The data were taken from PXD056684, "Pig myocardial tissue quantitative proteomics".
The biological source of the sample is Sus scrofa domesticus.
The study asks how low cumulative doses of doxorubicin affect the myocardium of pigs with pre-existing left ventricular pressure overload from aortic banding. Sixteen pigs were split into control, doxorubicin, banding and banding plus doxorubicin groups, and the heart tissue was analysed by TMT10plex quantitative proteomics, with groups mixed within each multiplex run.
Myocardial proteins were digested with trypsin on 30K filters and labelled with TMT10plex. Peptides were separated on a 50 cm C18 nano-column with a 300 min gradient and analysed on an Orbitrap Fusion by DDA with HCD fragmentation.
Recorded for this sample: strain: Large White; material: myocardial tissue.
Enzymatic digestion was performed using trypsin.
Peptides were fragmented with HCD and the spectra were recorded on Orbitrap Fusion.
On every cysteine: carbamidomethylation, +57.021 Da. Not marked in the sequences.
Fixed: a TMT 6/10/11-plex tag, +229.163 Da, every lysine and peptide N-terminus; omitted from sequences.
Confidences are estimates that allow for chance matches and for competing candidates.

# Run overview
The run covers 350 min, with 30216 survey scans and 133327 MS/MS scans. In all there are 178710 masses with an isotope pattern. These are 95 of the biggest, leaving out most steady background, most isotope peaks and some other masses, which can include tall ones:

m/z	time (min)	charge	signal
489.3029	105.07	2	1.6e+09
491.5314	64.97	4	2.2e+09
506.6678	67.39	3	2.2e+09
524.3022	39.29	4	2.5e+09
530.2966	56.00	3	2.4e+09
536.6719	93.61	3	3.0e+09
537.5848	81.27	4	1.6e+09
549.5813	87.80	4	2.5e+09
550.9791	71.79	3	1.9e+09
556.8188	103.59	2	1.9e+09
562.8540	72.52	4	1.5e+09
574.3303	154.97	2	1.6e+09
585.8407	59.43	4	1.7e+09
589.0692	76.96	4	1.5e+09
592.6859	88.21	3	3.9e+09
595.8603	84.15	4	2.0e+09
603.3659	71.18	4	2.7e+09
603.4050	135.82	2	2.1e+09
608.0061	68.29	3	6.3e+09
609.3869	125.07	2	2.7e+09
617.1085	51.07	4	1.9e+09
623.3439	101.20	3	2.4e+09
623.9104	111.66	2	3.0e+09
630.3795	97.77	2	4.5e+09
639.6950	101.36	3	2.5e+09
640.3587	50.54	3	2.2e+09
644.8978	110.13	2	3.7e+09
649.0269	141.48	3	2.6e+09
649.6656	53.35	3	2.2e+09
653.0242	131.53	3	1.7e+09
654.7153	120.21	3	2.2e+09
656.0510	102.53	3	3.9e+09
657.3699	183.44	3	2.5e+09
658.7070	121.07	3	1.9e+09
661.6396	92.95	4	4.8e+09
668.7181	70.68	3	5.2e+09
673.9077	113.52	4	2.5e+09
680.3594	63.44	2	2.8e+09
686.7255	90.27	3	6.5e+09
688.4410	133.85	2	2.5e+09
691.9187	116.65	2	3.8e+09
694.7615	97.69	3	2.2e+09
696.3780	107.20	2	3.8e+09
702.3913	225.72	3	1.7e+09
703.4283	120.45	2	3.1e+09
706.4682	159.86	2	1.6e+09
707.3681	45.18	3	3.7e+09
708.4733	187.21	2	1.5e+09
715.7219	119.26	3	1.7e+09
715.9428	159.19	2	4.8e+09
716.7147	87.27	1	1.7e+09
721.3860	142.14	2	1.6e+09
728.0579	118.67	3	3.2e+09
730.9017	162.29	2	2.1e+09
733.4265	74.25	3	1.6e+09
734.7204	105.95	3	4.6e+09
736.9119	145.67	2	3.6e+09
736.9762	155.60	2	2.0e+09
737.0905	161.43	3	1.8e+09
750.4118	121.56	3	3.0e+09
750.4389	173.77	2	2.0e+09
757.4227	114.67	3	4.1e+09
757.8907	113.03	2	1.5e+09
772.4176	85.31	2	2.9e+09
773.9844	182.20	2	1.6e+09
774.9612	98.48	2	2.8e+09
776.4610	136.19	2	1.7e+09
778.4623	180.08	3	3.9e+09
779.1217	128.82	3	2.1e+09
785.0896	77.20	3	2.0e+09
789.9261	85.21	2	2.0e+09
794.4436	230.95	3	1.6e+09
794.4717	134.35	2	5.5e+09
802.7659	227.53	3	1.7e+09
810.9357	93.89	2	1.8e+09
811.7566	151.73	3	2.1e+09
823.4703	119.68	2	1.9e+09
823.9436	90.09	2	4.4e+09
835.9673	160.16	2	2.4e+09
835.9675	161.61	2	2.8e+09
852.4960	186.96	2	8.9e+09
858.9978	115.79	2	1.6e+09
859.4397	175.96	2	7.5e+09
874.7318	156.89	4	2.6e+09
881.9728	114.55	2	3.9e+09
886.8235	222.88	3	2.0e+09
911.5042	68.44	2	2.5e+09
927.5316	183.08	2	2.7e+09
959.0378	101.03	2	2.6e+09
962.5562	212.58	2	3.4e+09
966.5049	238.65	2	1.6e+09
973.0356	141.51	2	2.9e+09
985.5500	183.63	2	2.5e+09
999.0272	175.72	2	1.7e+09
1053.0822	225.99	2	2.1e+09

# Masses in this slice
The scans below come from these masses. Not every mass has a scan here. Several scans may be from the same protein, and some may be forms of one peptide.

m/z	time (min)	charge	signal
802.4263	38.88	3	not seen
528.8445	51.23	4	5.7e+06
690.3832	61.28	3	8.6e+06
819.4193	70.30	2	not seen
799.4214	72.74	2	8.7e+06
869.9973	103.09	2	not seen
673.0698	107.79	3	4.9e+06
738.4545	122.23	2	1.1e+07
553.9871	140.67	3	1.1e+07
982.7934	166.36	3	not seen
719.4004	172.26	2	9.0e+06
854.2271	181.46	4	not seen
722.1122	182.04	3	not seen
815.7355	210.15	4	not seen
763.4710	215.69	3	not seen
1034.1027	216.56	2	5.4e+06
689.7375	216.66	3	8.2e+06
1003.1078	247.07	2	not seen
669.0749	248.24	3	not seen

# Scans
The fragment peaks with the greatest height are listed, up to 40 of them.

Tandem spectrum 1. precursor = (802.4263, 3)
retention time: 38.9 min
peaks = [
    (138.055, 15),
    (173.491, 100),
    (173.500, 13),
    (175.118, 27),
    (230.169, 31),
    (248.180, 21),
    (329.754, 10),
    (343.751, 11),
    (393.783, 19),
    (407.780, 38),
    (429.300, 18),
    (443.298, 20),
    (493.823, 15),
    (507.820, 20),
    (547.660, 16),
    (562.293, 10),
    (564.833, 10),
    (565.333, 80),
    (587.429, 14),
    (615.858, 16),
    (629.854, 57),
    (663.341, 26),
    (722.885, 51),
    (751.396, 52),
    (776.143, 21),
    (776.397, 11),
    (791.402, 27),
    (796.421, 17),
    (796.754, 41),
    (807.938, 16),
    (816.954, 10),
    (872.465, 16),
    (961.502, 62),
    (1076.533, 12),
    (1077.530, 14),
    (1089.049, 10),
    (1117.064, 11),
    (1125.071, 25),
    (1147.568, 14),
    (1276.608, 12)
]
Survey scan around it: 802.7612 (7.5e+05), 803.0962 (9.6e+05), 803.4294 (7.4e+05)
Assigned peaks:
ion	m/z
y1	175.118
y5	562.293
y6	663.341
y7	791.402
y9	961.502
y10	1076.533
y11	1147.568
y12	1276.608
b1	587.429
b2 2+	343.751
b3 2+	407.780
b4 2+	443.298
b5 2+	507.820
b6 2+	565.333
b7 2+	629.854
b9 2+	722.885
b10 2+	751.396
b11 2+	807.938
parent-H2O 3+	796.421
parent-NH3 3+	796.754
intact tag	230.169
y10 isotope	1077.530
Leading candidate: KVQAEDEADGLQTTQASR [0.99]
Protein: CAP-Gly domain containing linker protein 1 (CLIP1, F1REW5)

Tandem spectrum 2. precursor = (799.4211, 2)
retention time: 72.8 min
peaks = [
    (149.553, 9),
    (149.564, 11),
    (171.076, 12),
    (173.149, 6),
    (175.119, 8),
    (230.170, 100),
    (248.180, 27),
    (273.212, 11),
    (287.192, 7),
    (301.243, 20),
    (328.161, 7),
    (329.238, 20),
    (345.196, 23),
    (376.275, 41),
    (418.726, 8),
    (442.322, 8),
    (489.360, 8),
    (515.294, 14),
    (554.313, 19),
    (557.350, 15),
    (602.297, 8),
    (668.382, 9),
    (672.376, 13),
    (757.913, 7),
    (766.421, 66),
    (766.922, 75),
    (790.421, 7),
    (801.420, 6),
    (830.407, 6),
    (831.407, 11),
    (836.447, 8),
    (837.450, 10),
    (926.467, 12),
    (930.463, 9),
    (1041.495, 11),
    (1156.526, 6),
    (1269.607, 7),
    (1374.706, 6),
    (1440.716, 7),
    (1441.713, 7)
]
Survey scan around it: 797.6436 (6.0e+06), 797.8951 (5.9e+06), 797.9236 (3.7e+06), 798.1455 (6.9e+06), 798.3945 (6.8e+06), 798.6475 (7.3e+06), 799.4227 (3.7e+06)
Assigned peaks:
ion	m/z
y1	376.275
y3	668.382
y5	926.467
y6	1041.495
y7	1156.526
y8	1269.607
b1	329.238
b2	442.322
b3	557.350
b4	672.376
b5	801.420
b6	930.463
a1	301.243
parent-H2O 2+	790.421
intact tag	230.170
Leading candidate: VIDDEEYEK [0.99]
Protein: Sodium/calcium exchanger 1 (A0A8D0LW87)

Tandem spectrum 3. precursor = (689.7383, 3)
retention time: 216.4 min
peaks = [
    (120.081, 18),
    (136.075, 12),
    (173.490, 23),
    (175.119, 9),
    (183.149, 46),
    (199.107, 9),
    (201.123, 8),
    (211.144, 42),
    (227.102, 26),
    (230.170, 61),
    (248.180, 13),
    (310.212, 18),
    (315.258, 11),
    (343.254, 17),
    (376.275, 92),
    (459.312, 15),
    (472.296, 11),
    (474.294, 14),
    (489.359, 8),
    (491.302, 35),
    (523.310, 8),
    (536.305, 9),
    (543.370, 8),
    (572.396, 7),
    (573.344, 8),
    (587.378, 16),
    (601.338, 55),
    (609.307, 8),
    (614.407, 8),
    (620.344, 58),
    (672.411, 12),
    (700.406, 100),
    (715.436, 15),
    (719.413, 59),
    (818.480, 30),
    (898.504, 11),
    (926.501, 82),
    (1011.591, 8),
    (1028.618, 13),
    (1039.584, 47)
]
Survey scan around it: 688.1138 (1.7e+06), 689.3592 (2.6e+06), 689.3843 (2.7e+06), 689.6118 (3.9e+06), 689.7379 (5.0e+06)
Assigned peaks:
ion	m/z
y1	376.275
y2	491.302
y3	620.344
y4	719.413
y5	818.480
y7	1028.618
b1	343.254
b2	472.296
b3	601.338
b4	700.406
b6	926.501
b7	1039.584
y7-NH3	1011.591
a1	315.258
a3	573.344
a4	672.411
a6	898.504
internal LP-CO	183.149
internal PE-CO	199.107
internal LP	211.144
internal PE	227.102
internal PLV	310.212
intact tag	230.170
Leading candidate: IEEVPELPLVVEDK [0.99]
Protein: Large ribosomal subunit protein uL4 (RPL4, A0A0B8RT95)

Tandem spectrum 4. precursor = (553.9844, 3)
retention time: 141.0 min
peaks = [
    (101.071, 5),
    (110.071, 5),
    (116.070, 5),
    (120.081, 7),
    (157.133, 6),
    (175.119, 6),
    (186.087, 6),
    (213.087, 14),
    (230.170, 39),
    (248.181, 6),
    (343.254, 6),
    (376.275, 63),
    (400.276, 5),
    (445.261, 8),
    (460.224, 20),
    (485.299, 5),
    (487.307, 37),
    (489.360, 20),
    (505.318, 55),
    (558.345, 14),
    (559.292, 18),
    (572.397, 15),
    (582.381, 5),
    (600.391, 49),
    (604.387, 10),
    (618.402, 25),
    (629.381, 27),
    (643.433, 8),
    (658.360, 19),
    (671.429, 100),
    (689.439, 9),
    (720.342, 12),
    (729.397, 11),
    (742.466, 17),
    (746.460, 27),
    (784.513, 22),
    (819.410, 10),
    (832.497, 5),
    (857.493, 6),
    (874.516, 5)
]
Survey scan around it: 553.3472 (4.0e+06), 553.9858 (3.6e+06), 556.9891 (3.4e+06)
Assigned peaks:
ion	m/z
y1	175.119
y6	720.342
y7	819.410
b2	445.261
b3	558.345
b4	629.381
b5	742.466
intact tag	230.170
Leading candidate: TNLALVVGTNSWR [0.90]
Protein: Sodium/calcium exchanger 1 (A0A8D0LW87)
Further peaks fit a co-eluting peptide: DDVVAPDLDLK, 3+, precursor 553.32. Ions: y1 376.275, b2 460.224, y2 489.360, b3 559.292, y3 604.387, b4 658.360, b5 729.397, y5 832.497

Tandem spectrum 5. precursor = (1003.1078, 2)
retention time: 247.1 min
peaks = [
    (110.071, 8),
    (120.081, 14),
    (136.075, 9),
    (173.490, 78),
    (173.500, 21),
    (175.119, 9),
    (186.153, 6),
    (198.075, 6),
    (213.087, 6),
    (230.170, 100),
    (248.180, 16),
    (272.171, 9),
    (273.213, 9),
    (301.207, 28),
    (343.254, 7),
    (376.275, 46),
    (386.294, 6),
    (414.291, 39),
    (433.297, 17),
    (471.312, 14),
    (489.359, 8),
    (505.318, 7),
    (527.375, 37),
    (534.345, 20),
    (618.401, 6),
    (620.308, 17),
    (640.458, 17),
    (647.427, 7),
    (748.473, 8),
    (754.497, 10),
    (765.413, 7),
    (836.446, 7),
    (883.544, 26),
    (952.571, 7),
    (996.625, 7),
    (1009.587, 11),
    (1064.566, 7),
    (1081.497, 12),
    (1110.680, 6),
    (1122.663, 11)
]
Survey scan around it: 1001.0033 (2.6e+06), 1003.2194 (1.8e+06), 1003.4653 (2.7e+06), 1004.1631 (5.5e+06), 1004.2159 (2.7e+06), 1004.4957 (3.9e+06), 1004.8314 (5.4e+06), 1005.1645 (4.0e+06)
Assigned peaks:
ion	m/z
y1	376.275
y2	433.297
y3	534.345
y4	647.427
y5	748.473
y7	952.571
y8	1009.587
y9	1122.663
b1	301.207
b2	414.291
b3	527.375
b4	640.458
b5	754.497
b6	883.544
b7	996.625
b9	1110.680
a1	273.213
a2	386.294
Imm-F	120.081
intact tag	230.170
Leading candidate: ALLLNELGGFTITGK [0.99]
Protein: Sodium/calcium exchanger 1 (A0A8D0LW87)

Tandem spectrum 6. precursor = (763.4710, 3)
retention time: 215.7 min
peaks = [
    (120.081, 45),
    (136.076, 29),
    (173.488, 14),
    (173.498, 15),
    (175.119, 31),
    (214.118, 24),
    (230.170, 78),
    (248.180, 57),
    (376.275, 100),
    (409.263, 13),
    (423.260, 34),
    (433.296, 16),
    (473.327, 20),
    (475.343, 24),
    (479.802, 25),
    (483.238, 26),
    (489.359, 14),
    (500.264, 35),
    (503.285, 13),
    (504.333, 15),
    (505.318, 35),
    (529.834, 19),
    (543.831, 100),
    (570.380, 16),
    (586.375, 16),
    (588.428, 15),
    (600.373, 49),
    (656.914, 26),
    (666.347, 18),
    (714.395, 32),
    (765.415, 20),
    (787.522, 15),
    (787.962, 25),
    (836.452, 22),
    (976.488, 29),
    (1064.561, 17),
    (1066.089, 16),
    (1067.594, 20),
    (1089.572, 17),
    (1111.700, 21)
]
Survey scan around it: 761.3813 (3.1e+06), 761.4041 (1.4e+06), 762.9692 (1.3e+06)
Assigned peaks:
ion	m/z
y1	376.275
y8 2+	529.834
b3 2+	423.260
b4 2+	479.802
intact tag	230.170
Leading candidate: EKELLSAEAARLAAK at M+1 [0.75]; or other [0.25]
Protein: CAP-Gly domain containing linker protein 1 (CLIP1, F1REW5), if the peptide is right

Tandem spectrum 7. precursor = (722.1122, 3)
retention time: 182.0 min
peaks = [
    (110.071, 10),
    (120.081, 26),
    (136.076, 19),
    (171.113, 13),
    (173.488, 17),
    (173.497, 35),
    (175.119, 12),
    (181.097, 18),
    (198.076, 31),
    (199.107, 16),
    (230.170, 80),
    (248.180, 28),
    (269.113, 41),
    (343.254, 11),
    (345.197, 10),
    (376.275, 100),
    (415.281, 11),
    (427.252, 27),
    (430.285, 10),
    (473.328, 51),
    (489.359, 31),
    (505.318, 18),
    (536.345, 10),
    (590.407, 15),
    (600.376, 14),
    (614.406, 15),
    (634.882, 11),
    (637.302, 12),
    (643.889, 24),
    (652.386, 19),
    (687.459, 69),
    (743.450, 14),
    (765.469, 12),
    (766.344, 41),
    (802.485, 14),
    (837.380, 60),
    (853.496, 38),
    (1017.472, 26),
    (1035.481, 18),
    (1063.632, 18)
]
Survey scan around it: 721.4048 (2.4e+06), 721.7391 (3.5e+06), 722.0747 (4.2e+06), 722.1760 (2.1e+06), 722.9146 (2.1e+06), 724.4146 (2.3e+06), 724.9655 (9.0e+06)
Assigned peaks:
ion	m/z
y1	376.275
y2	505.318
y3	652.386
y4	765.469
b1	343.254
b3 2+	415.281
b5 2+	536.345
b6 2+	600.376
b7 2+	643.889
b7-H2O 2+	634.882
Imm-F	120.081
intact tag	230.170
Leading candidate: IKELEQSLLFEK [0.99]
Protein: CAP-Gly domain containing linker protein 1 (CLIP1, F1REW5)
Further peaks fit a co-eluting peptide: DEYEAPTIVLDPTIK, 3+, precursor 721.41. Ions: y2 489.359, y3 590.407, b3 637.302, y4 687.459, b4 766.344, y5 802.485, b5 837.380, b7 1035.481

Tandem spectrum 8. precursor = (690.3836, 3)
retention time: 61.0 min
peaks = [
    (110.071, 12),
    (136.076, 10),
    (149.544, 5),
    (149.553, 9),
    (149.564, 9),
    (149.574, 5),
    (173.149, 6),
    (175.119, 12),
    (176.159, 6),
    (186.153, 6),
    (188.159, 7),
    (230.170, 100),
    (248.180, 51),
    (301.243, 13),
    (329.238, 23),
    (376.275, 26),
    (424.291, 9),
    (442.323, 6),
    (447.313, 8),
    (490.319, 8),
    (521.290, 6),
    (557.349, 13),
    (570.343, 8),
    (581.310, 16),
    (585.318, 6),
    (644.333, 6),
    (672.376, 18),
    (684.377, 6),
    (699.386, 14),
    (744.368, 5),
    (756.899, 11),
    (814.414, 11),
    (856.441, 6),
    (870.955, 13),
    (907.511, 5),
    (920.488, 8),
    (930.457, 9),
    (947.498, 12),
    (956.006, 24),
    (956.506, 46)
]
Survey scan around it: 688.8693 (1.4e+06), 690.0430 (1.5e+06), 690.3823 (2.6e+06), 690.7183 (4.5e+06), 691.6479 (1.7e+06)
Compared with scan 2, this peptide measures about 471.30 Da heavier. Shared peaks include scan 2's b1, b2, b3, b4, b6 and y1.
Assigned peaks:
ion	m/z
y1	376.275
y2	490.319
y3 2+	424.291
y5 2+	570.343
y7 2+	699.386
y8 2+	756.899
y9 2+	814.414
y10 2+	870.955
b1	329.238
b2	442.323
b3	557.349
b4	672.376
b6	930.457
a1	301.243
parent-H2O 3+	684.377
Imm-Y	136.076
intact tag	230.170
Leading candidate: VIDDEEYEKNK [0.99]
Protein: Sodium/calcium exchanger 1 (A0A8D0LW87)

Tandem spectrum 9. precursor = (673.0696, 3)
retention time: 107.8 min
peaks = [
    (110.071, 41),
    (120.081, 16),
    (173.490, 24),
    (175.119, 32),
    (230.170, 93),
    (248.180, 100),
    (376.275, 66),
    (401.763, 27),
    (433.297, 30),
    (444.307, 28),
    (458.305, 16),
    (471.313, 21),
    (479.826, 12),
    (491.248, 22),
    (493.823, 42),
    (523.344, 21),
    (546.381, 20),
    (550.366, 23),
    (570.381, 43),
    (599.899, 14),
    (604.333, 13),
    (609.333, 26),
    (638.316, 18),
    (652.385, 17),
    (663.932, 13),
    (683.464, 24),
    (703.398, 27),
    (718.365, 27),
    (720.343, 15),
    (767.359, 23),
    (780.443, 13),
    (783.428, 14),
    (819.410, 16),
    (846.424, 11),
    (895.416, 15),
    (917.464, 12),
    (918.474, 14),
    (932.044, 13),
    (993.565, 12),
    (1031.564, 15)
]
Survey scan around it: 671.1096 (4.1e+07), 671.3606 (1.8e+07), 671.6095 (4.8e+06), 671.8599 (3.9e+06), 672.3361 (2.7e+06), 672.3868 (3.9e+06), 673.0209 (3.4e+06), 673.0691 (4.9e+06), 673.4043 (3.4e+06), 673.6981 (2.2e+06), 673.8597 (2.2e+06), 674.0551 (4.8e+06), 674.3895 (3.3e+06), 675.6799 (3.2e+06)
Compared with scan 4, the neutral mass is about 357.26 Da heavier. Recurring here: that scan's y1, y6 and y7.
Assigned peaks:
ion	m/z
y1	175.119
y6	720.343
y7	819.410
y8	918.474
y9	1031.564
b3 2+	401.763
b4 2+	458.305
b5 2+	493.823
b6 2+	550.366
b7 2+	599.899
intact tag	230.170
Leading candidate: KTNLALVVGTNSWR [0.99]
Protein: Sodium/calcium exchanger 1 (A0A8D0LW87)
Further peaks fit a co-eluting peptide: AIGVLTSGGDAQGMNAAVR, 3+, precursor 673.03. Ions: b3 471.313, b4 570.381, b5 683.464, y7 718.365, y8 846.424, y9 917.464

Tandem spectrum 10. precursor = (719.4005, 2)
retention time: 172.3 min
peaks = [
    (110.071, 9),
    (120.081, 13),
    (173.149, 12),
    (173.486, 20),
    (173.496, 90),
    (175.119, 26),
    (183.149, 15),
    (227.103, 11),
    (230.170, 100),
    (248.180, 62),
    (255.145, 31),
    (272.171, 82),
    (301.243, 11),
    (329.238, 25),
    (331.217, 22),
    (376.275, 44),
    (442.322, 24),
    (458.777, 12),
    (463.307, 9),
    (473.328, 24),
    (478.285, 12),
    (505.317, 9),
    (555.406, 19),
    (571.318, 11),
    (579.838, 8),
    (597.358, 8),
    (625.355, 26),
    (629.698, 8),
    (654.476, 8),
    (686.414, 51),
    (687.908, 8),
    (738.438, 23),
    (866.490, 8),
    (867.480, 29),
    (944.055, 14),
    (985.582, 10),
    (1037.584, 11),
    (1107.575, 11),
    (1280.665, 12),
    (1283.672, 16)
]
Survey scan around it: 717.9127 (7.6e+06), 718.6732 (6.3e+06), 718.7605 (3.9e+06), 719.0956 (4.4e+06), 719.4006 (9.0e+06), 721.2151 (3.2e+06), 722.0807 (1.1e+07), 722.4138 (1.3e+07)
Assigned peaks:
ion	m/z
y1	175.119
y2	272.171
y5	571.318
y9	1107.575
b1	331.217
b2	478.285
b3	625.355
b4	738.438
b5	867.480
b7	1037.584
y2-NH3	255.145
a3	597.358
Imm-F	120.081
intact tag	230.170
Leading candidate: TFFLEIGEPR [0.99]
Protein: Sodium/calcium exchanger 1 (A0A8D0LW87)

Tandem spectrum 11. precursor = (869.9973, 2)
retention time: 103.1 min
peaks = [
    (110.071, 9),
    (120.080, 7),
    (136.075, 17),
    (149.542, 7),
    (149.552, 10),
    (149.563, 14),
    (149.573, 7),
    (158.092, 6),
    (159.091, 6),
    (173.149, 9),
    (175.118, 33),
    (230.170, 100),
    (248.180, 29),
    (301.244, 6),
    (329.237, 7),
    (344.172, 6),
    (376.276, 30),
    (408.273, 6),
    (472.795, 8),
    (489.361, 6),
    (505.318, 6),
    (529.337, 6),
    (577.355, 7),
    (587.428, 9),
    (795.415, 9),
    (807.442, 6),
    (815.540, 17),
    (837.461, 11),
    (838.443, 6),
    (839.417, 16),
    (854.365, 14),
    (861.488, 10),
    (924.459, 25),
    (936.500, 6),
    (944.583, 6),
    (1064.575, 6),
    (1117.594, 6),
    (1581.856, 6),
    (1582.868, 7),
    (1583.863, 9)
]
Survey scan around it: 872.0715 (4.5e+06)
Assigned peaks:
ion	m/z
y1	175.118
y6	795.415
y7	924.459
b1	587.428
b3	815.540
b4	944.583
b5 2+	529.337
y1-NH3	158.092
y2-NH3	344.172
parent-NH3 2+	861.488
Imm-Y	136.075
Imm-W	159.091
intact tag	230.170
Leading candidate: KLDELYGTWR [0.99]
Protein: Large ribosomal subunit protein uL4 (RPL4, A0A0B8RT95)

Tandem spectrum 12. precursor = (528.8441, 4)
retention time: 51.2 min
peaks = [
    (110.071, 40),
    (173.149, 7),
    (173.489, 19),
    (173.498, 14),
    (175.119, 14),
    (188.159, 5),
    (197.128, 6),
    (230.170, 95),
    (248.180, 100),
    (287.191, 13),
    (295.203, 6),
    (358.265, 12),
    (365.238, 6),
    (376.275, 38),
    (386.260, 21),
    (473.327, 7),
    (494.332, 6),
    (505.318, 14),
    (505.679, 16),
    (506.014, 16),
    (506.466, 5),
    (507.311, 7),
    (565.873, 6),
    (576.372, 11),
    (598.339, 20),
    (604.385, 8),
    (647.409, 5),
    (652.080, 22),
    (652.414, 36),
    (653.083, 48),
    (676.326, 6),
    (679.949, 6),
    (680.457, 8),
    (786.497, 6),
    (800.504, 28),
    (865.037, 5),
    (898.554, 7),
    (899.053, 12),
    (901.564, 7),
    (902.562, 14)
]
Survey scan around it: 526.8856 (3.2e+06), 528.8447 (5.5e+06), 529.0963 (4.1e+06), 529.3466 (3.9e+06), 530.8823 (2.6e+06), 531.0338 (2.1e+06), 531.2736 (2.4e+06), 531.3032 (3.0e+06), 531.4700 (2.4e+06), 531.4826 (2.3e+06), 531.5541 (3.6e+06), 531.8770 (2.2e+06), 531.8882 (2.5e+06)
Assigned peaks:
ion	m/z
y1	376.275
y2	505.318
y3	604.385
y5	800.504
y7 3+	505.679
y9 3+	576.372
b1	287.191
b2	386.260
b4	598.339
a2	358.265
intact tag	230.170
y7 3+ isotope	506.014
Leading candidate: GVPDKKPVVEK [0.99]
Protein: Large ribosomal subunit protein uL4 (RPL4, A0A0B8RT95)

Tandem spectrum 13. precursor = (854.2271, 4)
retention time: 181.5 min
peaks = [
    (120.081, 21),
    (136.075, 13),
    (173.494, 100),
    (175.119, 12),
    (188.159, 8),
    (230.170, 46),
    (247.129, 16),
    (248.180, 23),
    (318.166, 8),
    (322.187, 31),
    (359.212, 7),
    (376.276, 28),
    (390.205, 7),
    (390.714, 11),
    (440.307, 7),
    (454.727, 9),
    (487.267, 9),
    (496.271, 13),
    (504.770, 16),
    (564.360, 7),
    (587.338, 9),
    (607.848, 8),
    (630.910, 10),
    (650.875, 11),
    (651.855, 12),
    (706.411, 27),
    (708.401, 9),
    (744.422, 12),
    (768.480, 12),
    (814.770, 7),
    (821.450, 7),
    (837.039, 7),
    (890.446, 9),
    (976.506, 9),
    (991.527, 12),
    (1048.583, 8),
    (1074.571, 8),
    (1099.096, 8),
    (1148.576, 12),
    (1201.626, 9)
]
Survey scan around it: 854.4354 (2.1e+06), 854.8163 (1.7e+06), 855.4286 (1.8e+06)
Assigned peaks:
ion	m/z
y1	376.276
y3	564.360
b1	359.212
b2	496.271
b4	706.411
b7	991.527
b7-H2O 2+	487.267
b10-H2O 2+	650.875
Imm-Y	136.075
intact tag	230.170
Leading candidate: EHPIPSTIITIAEEYDDKQPLTSK at M+1 [0.90]
Protein: Sodium/calcium exchanger 1 (A0A8D0LW87)

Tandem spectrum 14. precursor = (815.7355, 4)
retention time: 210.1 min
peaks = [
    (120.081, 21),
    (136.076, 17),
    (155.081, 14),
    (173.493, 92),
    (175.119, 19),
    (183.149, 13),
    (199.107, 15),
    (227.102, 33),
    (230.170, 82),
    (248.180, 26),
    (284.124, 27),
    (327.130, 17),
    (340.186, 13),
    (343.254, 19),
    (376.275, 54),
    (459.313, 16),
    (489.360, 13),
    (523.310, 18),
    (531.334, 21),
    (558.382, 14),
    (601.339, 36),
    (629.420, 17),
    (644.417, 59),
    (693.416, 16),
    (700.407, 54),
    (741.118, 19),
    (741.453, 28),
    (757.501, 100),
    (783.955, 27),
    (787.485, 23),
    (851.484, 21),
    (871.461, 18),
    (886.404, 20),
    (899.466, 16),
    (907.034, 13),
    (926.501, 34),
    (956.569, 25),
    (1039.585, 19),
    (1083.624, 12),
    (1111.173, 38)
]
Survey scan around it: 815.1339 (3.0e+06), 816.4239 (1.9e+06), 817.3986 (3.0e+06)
Against scan 3, this peptide measures about 1192.72 Da heavier. Shared peaks include that scan's b1, b3, b4, b6, b7 and y1.
Assigned peaks:
ion	m/z
y1	376.275
y9 2+	907.034
y10 2+	956.569
y13 2+	1111.173
y13 3+	741.118
b1	343.254
b3	601.339
b4	700.407
b6	926.501
b7	1039.585
internal PEL	340.186
Imm-Y	136.076
intact tag	230.170
y13 3+ isotope	741.453
Leading candidate: IEEVPELPLVVEDKVESYKK [0.90]
Protein: Large ribosomal subunit protein uL4 (RPL4, A0A0B8RT95)
Further peaks fit a co-eluting peptide: TVTLIPGDGIGPEISAAVM[Oxidation]K, 3+, precursor 815.13. Ions: y2 523.310, b3 531.334, b4 644.417, y4 693.416, b5 757.501, y6 851.484, b9 1083.624

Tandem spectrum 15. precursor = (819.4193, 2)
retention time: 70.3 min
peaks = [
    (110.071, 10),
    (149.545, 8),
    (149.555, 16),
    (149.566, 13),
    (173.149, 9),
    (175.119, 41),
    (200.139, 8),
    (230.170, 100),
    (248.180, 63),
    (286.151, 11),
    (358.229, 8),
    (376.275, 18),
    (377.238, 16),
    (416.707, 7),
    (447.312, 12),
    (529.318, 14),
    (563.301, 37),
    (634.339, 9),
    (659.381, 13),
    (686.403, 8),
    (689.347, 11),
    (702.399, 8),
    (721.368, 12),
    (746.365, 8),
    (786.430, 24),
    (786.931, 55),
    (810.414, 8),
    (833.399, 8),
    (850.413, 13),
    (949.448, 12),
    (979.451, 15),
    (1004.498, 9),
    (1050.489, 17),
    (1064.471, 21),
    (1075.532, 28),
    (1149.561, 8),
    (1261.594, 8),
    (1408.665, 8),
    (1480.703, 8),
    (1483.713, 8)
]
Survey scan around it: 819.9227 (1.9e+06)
Assigned peaks:
ion	m/z
y1	175.119
y6	659.381
y9	1004.498
y10	1075.532
y12	1261.594
b1	377.238
b3	563.301
b4	634.339
b5	721.368
b6	850.413
b7	979.451
b8	1050.489
b9	1149.561
y2-NH3	286.151
parent-H2O 2+	810.414
intact tag	230.170
Leading candidate: FADASEEAVSVQR [0.99]
Protein: CAP-Gly domain containing linker protein 1 (CLIP1, F1REW5)

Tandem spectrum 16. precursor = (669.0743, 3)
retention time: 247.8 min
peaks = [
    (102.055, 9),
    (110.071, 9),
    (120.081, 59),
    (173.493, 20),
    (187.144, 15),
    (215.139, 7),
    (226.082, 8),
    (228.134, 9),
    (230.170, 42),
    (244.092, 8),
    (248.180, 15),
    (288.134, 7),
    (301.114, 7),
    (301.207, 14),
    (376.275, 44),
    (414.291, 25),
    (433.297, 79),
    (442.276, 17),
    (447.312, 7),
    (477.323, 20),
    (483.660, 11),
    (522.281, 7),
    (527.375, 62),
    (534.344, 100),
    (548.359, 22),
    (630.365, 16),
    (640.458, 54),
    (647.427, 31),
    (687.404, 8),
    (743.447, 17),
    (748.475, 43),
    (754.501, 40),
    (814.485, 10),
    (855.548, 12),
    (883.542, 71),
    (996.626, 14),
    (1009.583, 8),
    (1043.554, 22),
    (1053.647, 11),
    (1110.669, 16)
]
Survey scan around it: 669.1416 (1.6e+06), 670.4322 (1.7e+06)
The same neutral mass as scan 5, in a different charge state. Shared peaks include scan 5's b7, b9, y1, y2, y3, y4, y5 and y8.
Assigned peaks:
ion	m/z
y1	376.275
y2	433.297
y3	534.344
y4	647.427
y5	748.475
y8	1009.583
b1	301.207
b2	414.291
b3	527.375
b4	640.458
b5	754.501
b6	883.542
b7	996.626
b8	1053.647
b9	1110.669
a6	855.548
internal TI-CO	187.144
internal TI	215.139
internal NE-H2O	226.082
internal LN	228.134
internal NE	244.092
Imm-E	102.055
Imm-F	120.081
intact tag	230.170
Leading candidate: ALLLNELGGFTITGK [0.99]
Protein: Sodium/calcium exchanger 1 (A0A8D0LW87)

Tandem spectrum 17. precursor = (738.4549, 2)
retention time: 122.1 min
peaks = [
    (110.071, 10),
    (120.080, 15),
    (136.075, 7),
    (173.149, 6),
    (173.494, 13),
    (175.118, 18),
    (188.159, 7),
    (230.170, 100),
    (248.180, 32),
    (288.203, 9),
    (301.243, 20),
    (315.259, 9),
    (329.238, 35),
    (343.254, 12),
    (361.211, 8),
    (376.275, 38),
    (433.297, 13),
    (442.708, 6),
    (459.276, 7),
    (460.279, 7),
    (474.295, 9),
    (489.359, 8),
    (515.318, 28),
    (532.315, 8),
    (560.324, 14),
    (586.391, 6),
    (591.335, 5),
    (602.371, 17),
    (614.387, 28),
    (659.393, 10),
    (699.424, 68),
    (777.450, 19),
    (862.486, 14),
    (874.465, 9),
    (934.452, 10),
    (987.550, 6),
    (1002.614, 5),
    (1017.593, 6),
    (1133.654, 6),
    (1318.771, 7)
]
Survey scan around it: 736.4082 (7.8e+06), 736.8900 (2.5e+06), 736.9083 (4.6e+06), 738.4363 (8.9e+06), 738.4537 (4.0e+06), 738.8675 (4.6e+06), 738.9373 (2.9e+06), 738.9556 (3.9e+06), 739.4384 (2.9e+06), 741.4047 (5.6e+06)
Assigned peaks:
ion	m/z
y1	376.275
y2	489.359
y8	1002.614
y9	1133.654
b1	343.254
b2	474.295
b7	874.465
b8	987.550
a1	315.259
intact tag	230.170
Leading candidate: LMTGAGNILK [0.99]
Protein: Sodium/calcium exchanger 1 (A0A8D0LW87)
Further peaks fit a co-eluting peptide: VWVYPPEK, 2+, precursor 738.44. Ions: b2 515.318, y3 602.371, b3 614.387, y4 699.424, b4 777.450, y5 862.486

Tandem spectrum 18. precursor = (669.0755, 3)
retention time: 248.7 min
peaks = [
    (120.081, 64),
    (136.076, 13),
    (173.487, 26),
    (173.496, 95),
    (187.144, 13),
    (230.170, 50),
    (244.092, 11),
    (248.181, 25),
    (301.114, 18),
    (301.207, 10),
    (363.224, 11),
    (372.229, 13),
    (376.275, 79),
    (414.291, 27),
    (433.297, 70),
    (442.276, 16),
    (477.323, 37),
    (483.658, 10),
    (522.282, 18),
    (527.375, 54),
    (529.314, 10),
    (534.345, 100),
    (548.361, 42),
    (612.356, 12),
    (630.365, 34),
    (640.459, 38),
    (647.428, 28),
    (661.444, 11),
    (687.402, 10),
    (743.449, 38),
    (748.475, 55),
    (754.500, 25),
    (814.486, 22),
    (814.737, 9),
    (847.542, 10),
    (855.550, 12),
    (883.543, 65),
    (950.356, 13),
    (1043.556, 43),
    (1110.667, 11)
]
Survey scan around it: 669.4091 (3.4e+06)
The same precursor as scan 16. The peaks in common include that scan's b5, b6, b9, y1, y2, y3, y4 and y5.
Assigned peaks:
ion	m/z
y1	376.275
y2	433.297
y3	534.345
y4	647.428
y5	748.475
b1	301.207
b2	414.291
b3	527.375
b4	640.459
b5	754.500
b6	883.543
b9	1110.667
a6	855.550
internal NE	244.092
Imm-F	120.081
intact tag	230.170
Leading candidate: ALLLNELGGFTITGK [0.99]
Protein: Sodium/calcium exchanger 1 (A0A8D0LW87)

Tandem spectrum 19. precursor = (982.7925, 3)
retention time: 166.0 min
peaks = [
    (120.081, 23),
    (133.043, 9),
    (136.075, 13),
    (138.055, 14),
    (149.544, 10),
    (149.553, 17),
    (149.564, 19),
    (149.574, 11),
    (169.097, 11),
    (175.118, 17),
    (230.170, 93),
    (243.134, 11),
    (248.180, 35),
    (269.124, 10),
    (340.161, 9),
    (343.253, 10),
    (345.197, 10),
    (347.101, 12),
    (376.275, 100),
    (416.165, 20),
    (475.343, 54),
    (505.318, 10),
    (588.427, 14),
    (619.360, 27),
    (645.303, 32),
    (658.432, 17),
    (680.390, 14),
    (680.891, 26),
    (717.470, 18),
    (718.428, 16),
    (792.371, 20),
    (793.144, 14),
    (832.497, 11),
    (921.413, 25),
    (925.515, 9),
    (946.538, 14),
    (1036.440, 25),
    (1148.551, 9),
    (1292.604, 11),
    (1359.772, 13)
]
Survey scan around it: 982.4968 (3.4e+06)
Assigned peaks:
ion	m/z
y1	376.275
y2	475.343
y3	588.427
y4	717.470
y5	832.497
y6	946.538
b5	645.303
b6	792.371
b7	921.413
b8	1036.440
internal EL	243.134
internal CGE	347.101
Imm-F	120.081
Imm-C(cam)	133.043
intact tag	230.170
Leading candidate: GGGEDFEDTCGELEFQNDEIVK [0.90]
Protein: Sodium/calcium exchanger 1 (A0A8D0LW87)

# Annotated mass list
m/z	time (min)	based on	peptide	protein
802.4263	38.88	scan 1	KVQAEDEADGLQTTQASR	CLIP1
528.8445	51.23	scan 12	GVPDKKPVVEK	RPL4
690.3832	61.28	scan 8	VIDDEEYEKNK	Sodium/calcium exchanger 1 (A0A8D0LW87)
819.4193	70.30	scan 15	FADASEEAVSVQR	CLIP1
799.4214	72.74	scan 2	VIDDEEYEK	Sodium/calcium exchanger 1 (A0A8D0LW87)
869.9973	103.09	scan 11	KLDELYGTWR	RPL4
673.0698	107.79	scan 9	KTNLALVVGTNSWR	Sodium/calcium exchanger 1 (A0A8D0LW87)
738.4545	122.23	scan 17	LMTGAGNILK	Sodium/calcium exchanger 1 (A0A8D0LW87)
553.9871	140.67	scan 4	TNLALVVGTNSWR	Sodium/calcium exchanger 1 (A0A8D0LW87)
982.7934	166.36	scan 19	GGGEDFEDTCGELEFQNDEIVK	Sodium/calcium exchanger 1 (A0A8D0LW87)
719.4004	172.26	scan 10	TFFLEIGEPR	Sodium/calcium exchanger 1 (A0A8D0LW87)
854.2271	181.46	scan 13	EHPIPSTIITIAEEYDDKQPLTSK at M+1	Sodium/calcium exchanger 1 (A0A8D0LW87)
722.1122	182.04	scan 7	IKELEQSLLFEK	CLIP1
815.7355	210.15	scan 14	IEEVPELPLVVEDKVESYKK	RPL4
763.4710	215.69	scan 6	EKELLSAEAARLAAK at M+1 (uncertain)	CLIP1, if the peptide is right
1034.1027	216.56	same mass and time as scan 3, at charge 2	IEEVPELPLVVEDK	RPL4
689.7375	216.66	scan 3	IEEVPELPLVVEDK	RPL4
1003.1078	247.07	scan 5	ALLLNELGGFTITGK	Sodium/calcium exchanger 1 (A0A8D0LW87)
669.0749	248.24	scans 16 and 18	ALLLNELGGFTITGK	Sodium/calcium exchanger 1 (A0A8D0LW87)

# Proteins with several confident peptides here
- Scans 1, 7 and 15: 3 peptides of CAP-Gly domain containing linker protein 1 (CLIP1, F1REW5). These scans cover residues 126-143, 476-487 and 859-871 of its 2193 residues. Scan 6 may belong here too.
- Scans 2, 4, 5, 8, 9, 10, 13, 16, 17, 18 and 19: 9 peptides of Sodium/calcium exchanger 1 (A0A8D0LW87). These scans cover residues 370-379, 582-603, 609-629, 638-652, 667-690 and 731-744 of its 972 residues.
- Scans 3, 11, 12 and 14: 4 peptides of Large ribosomal subunit protein uL4 (RPL4, A0A0B8RT95). These scans cover residues 144-163, 259-268 and 366-376 of its 427 residues.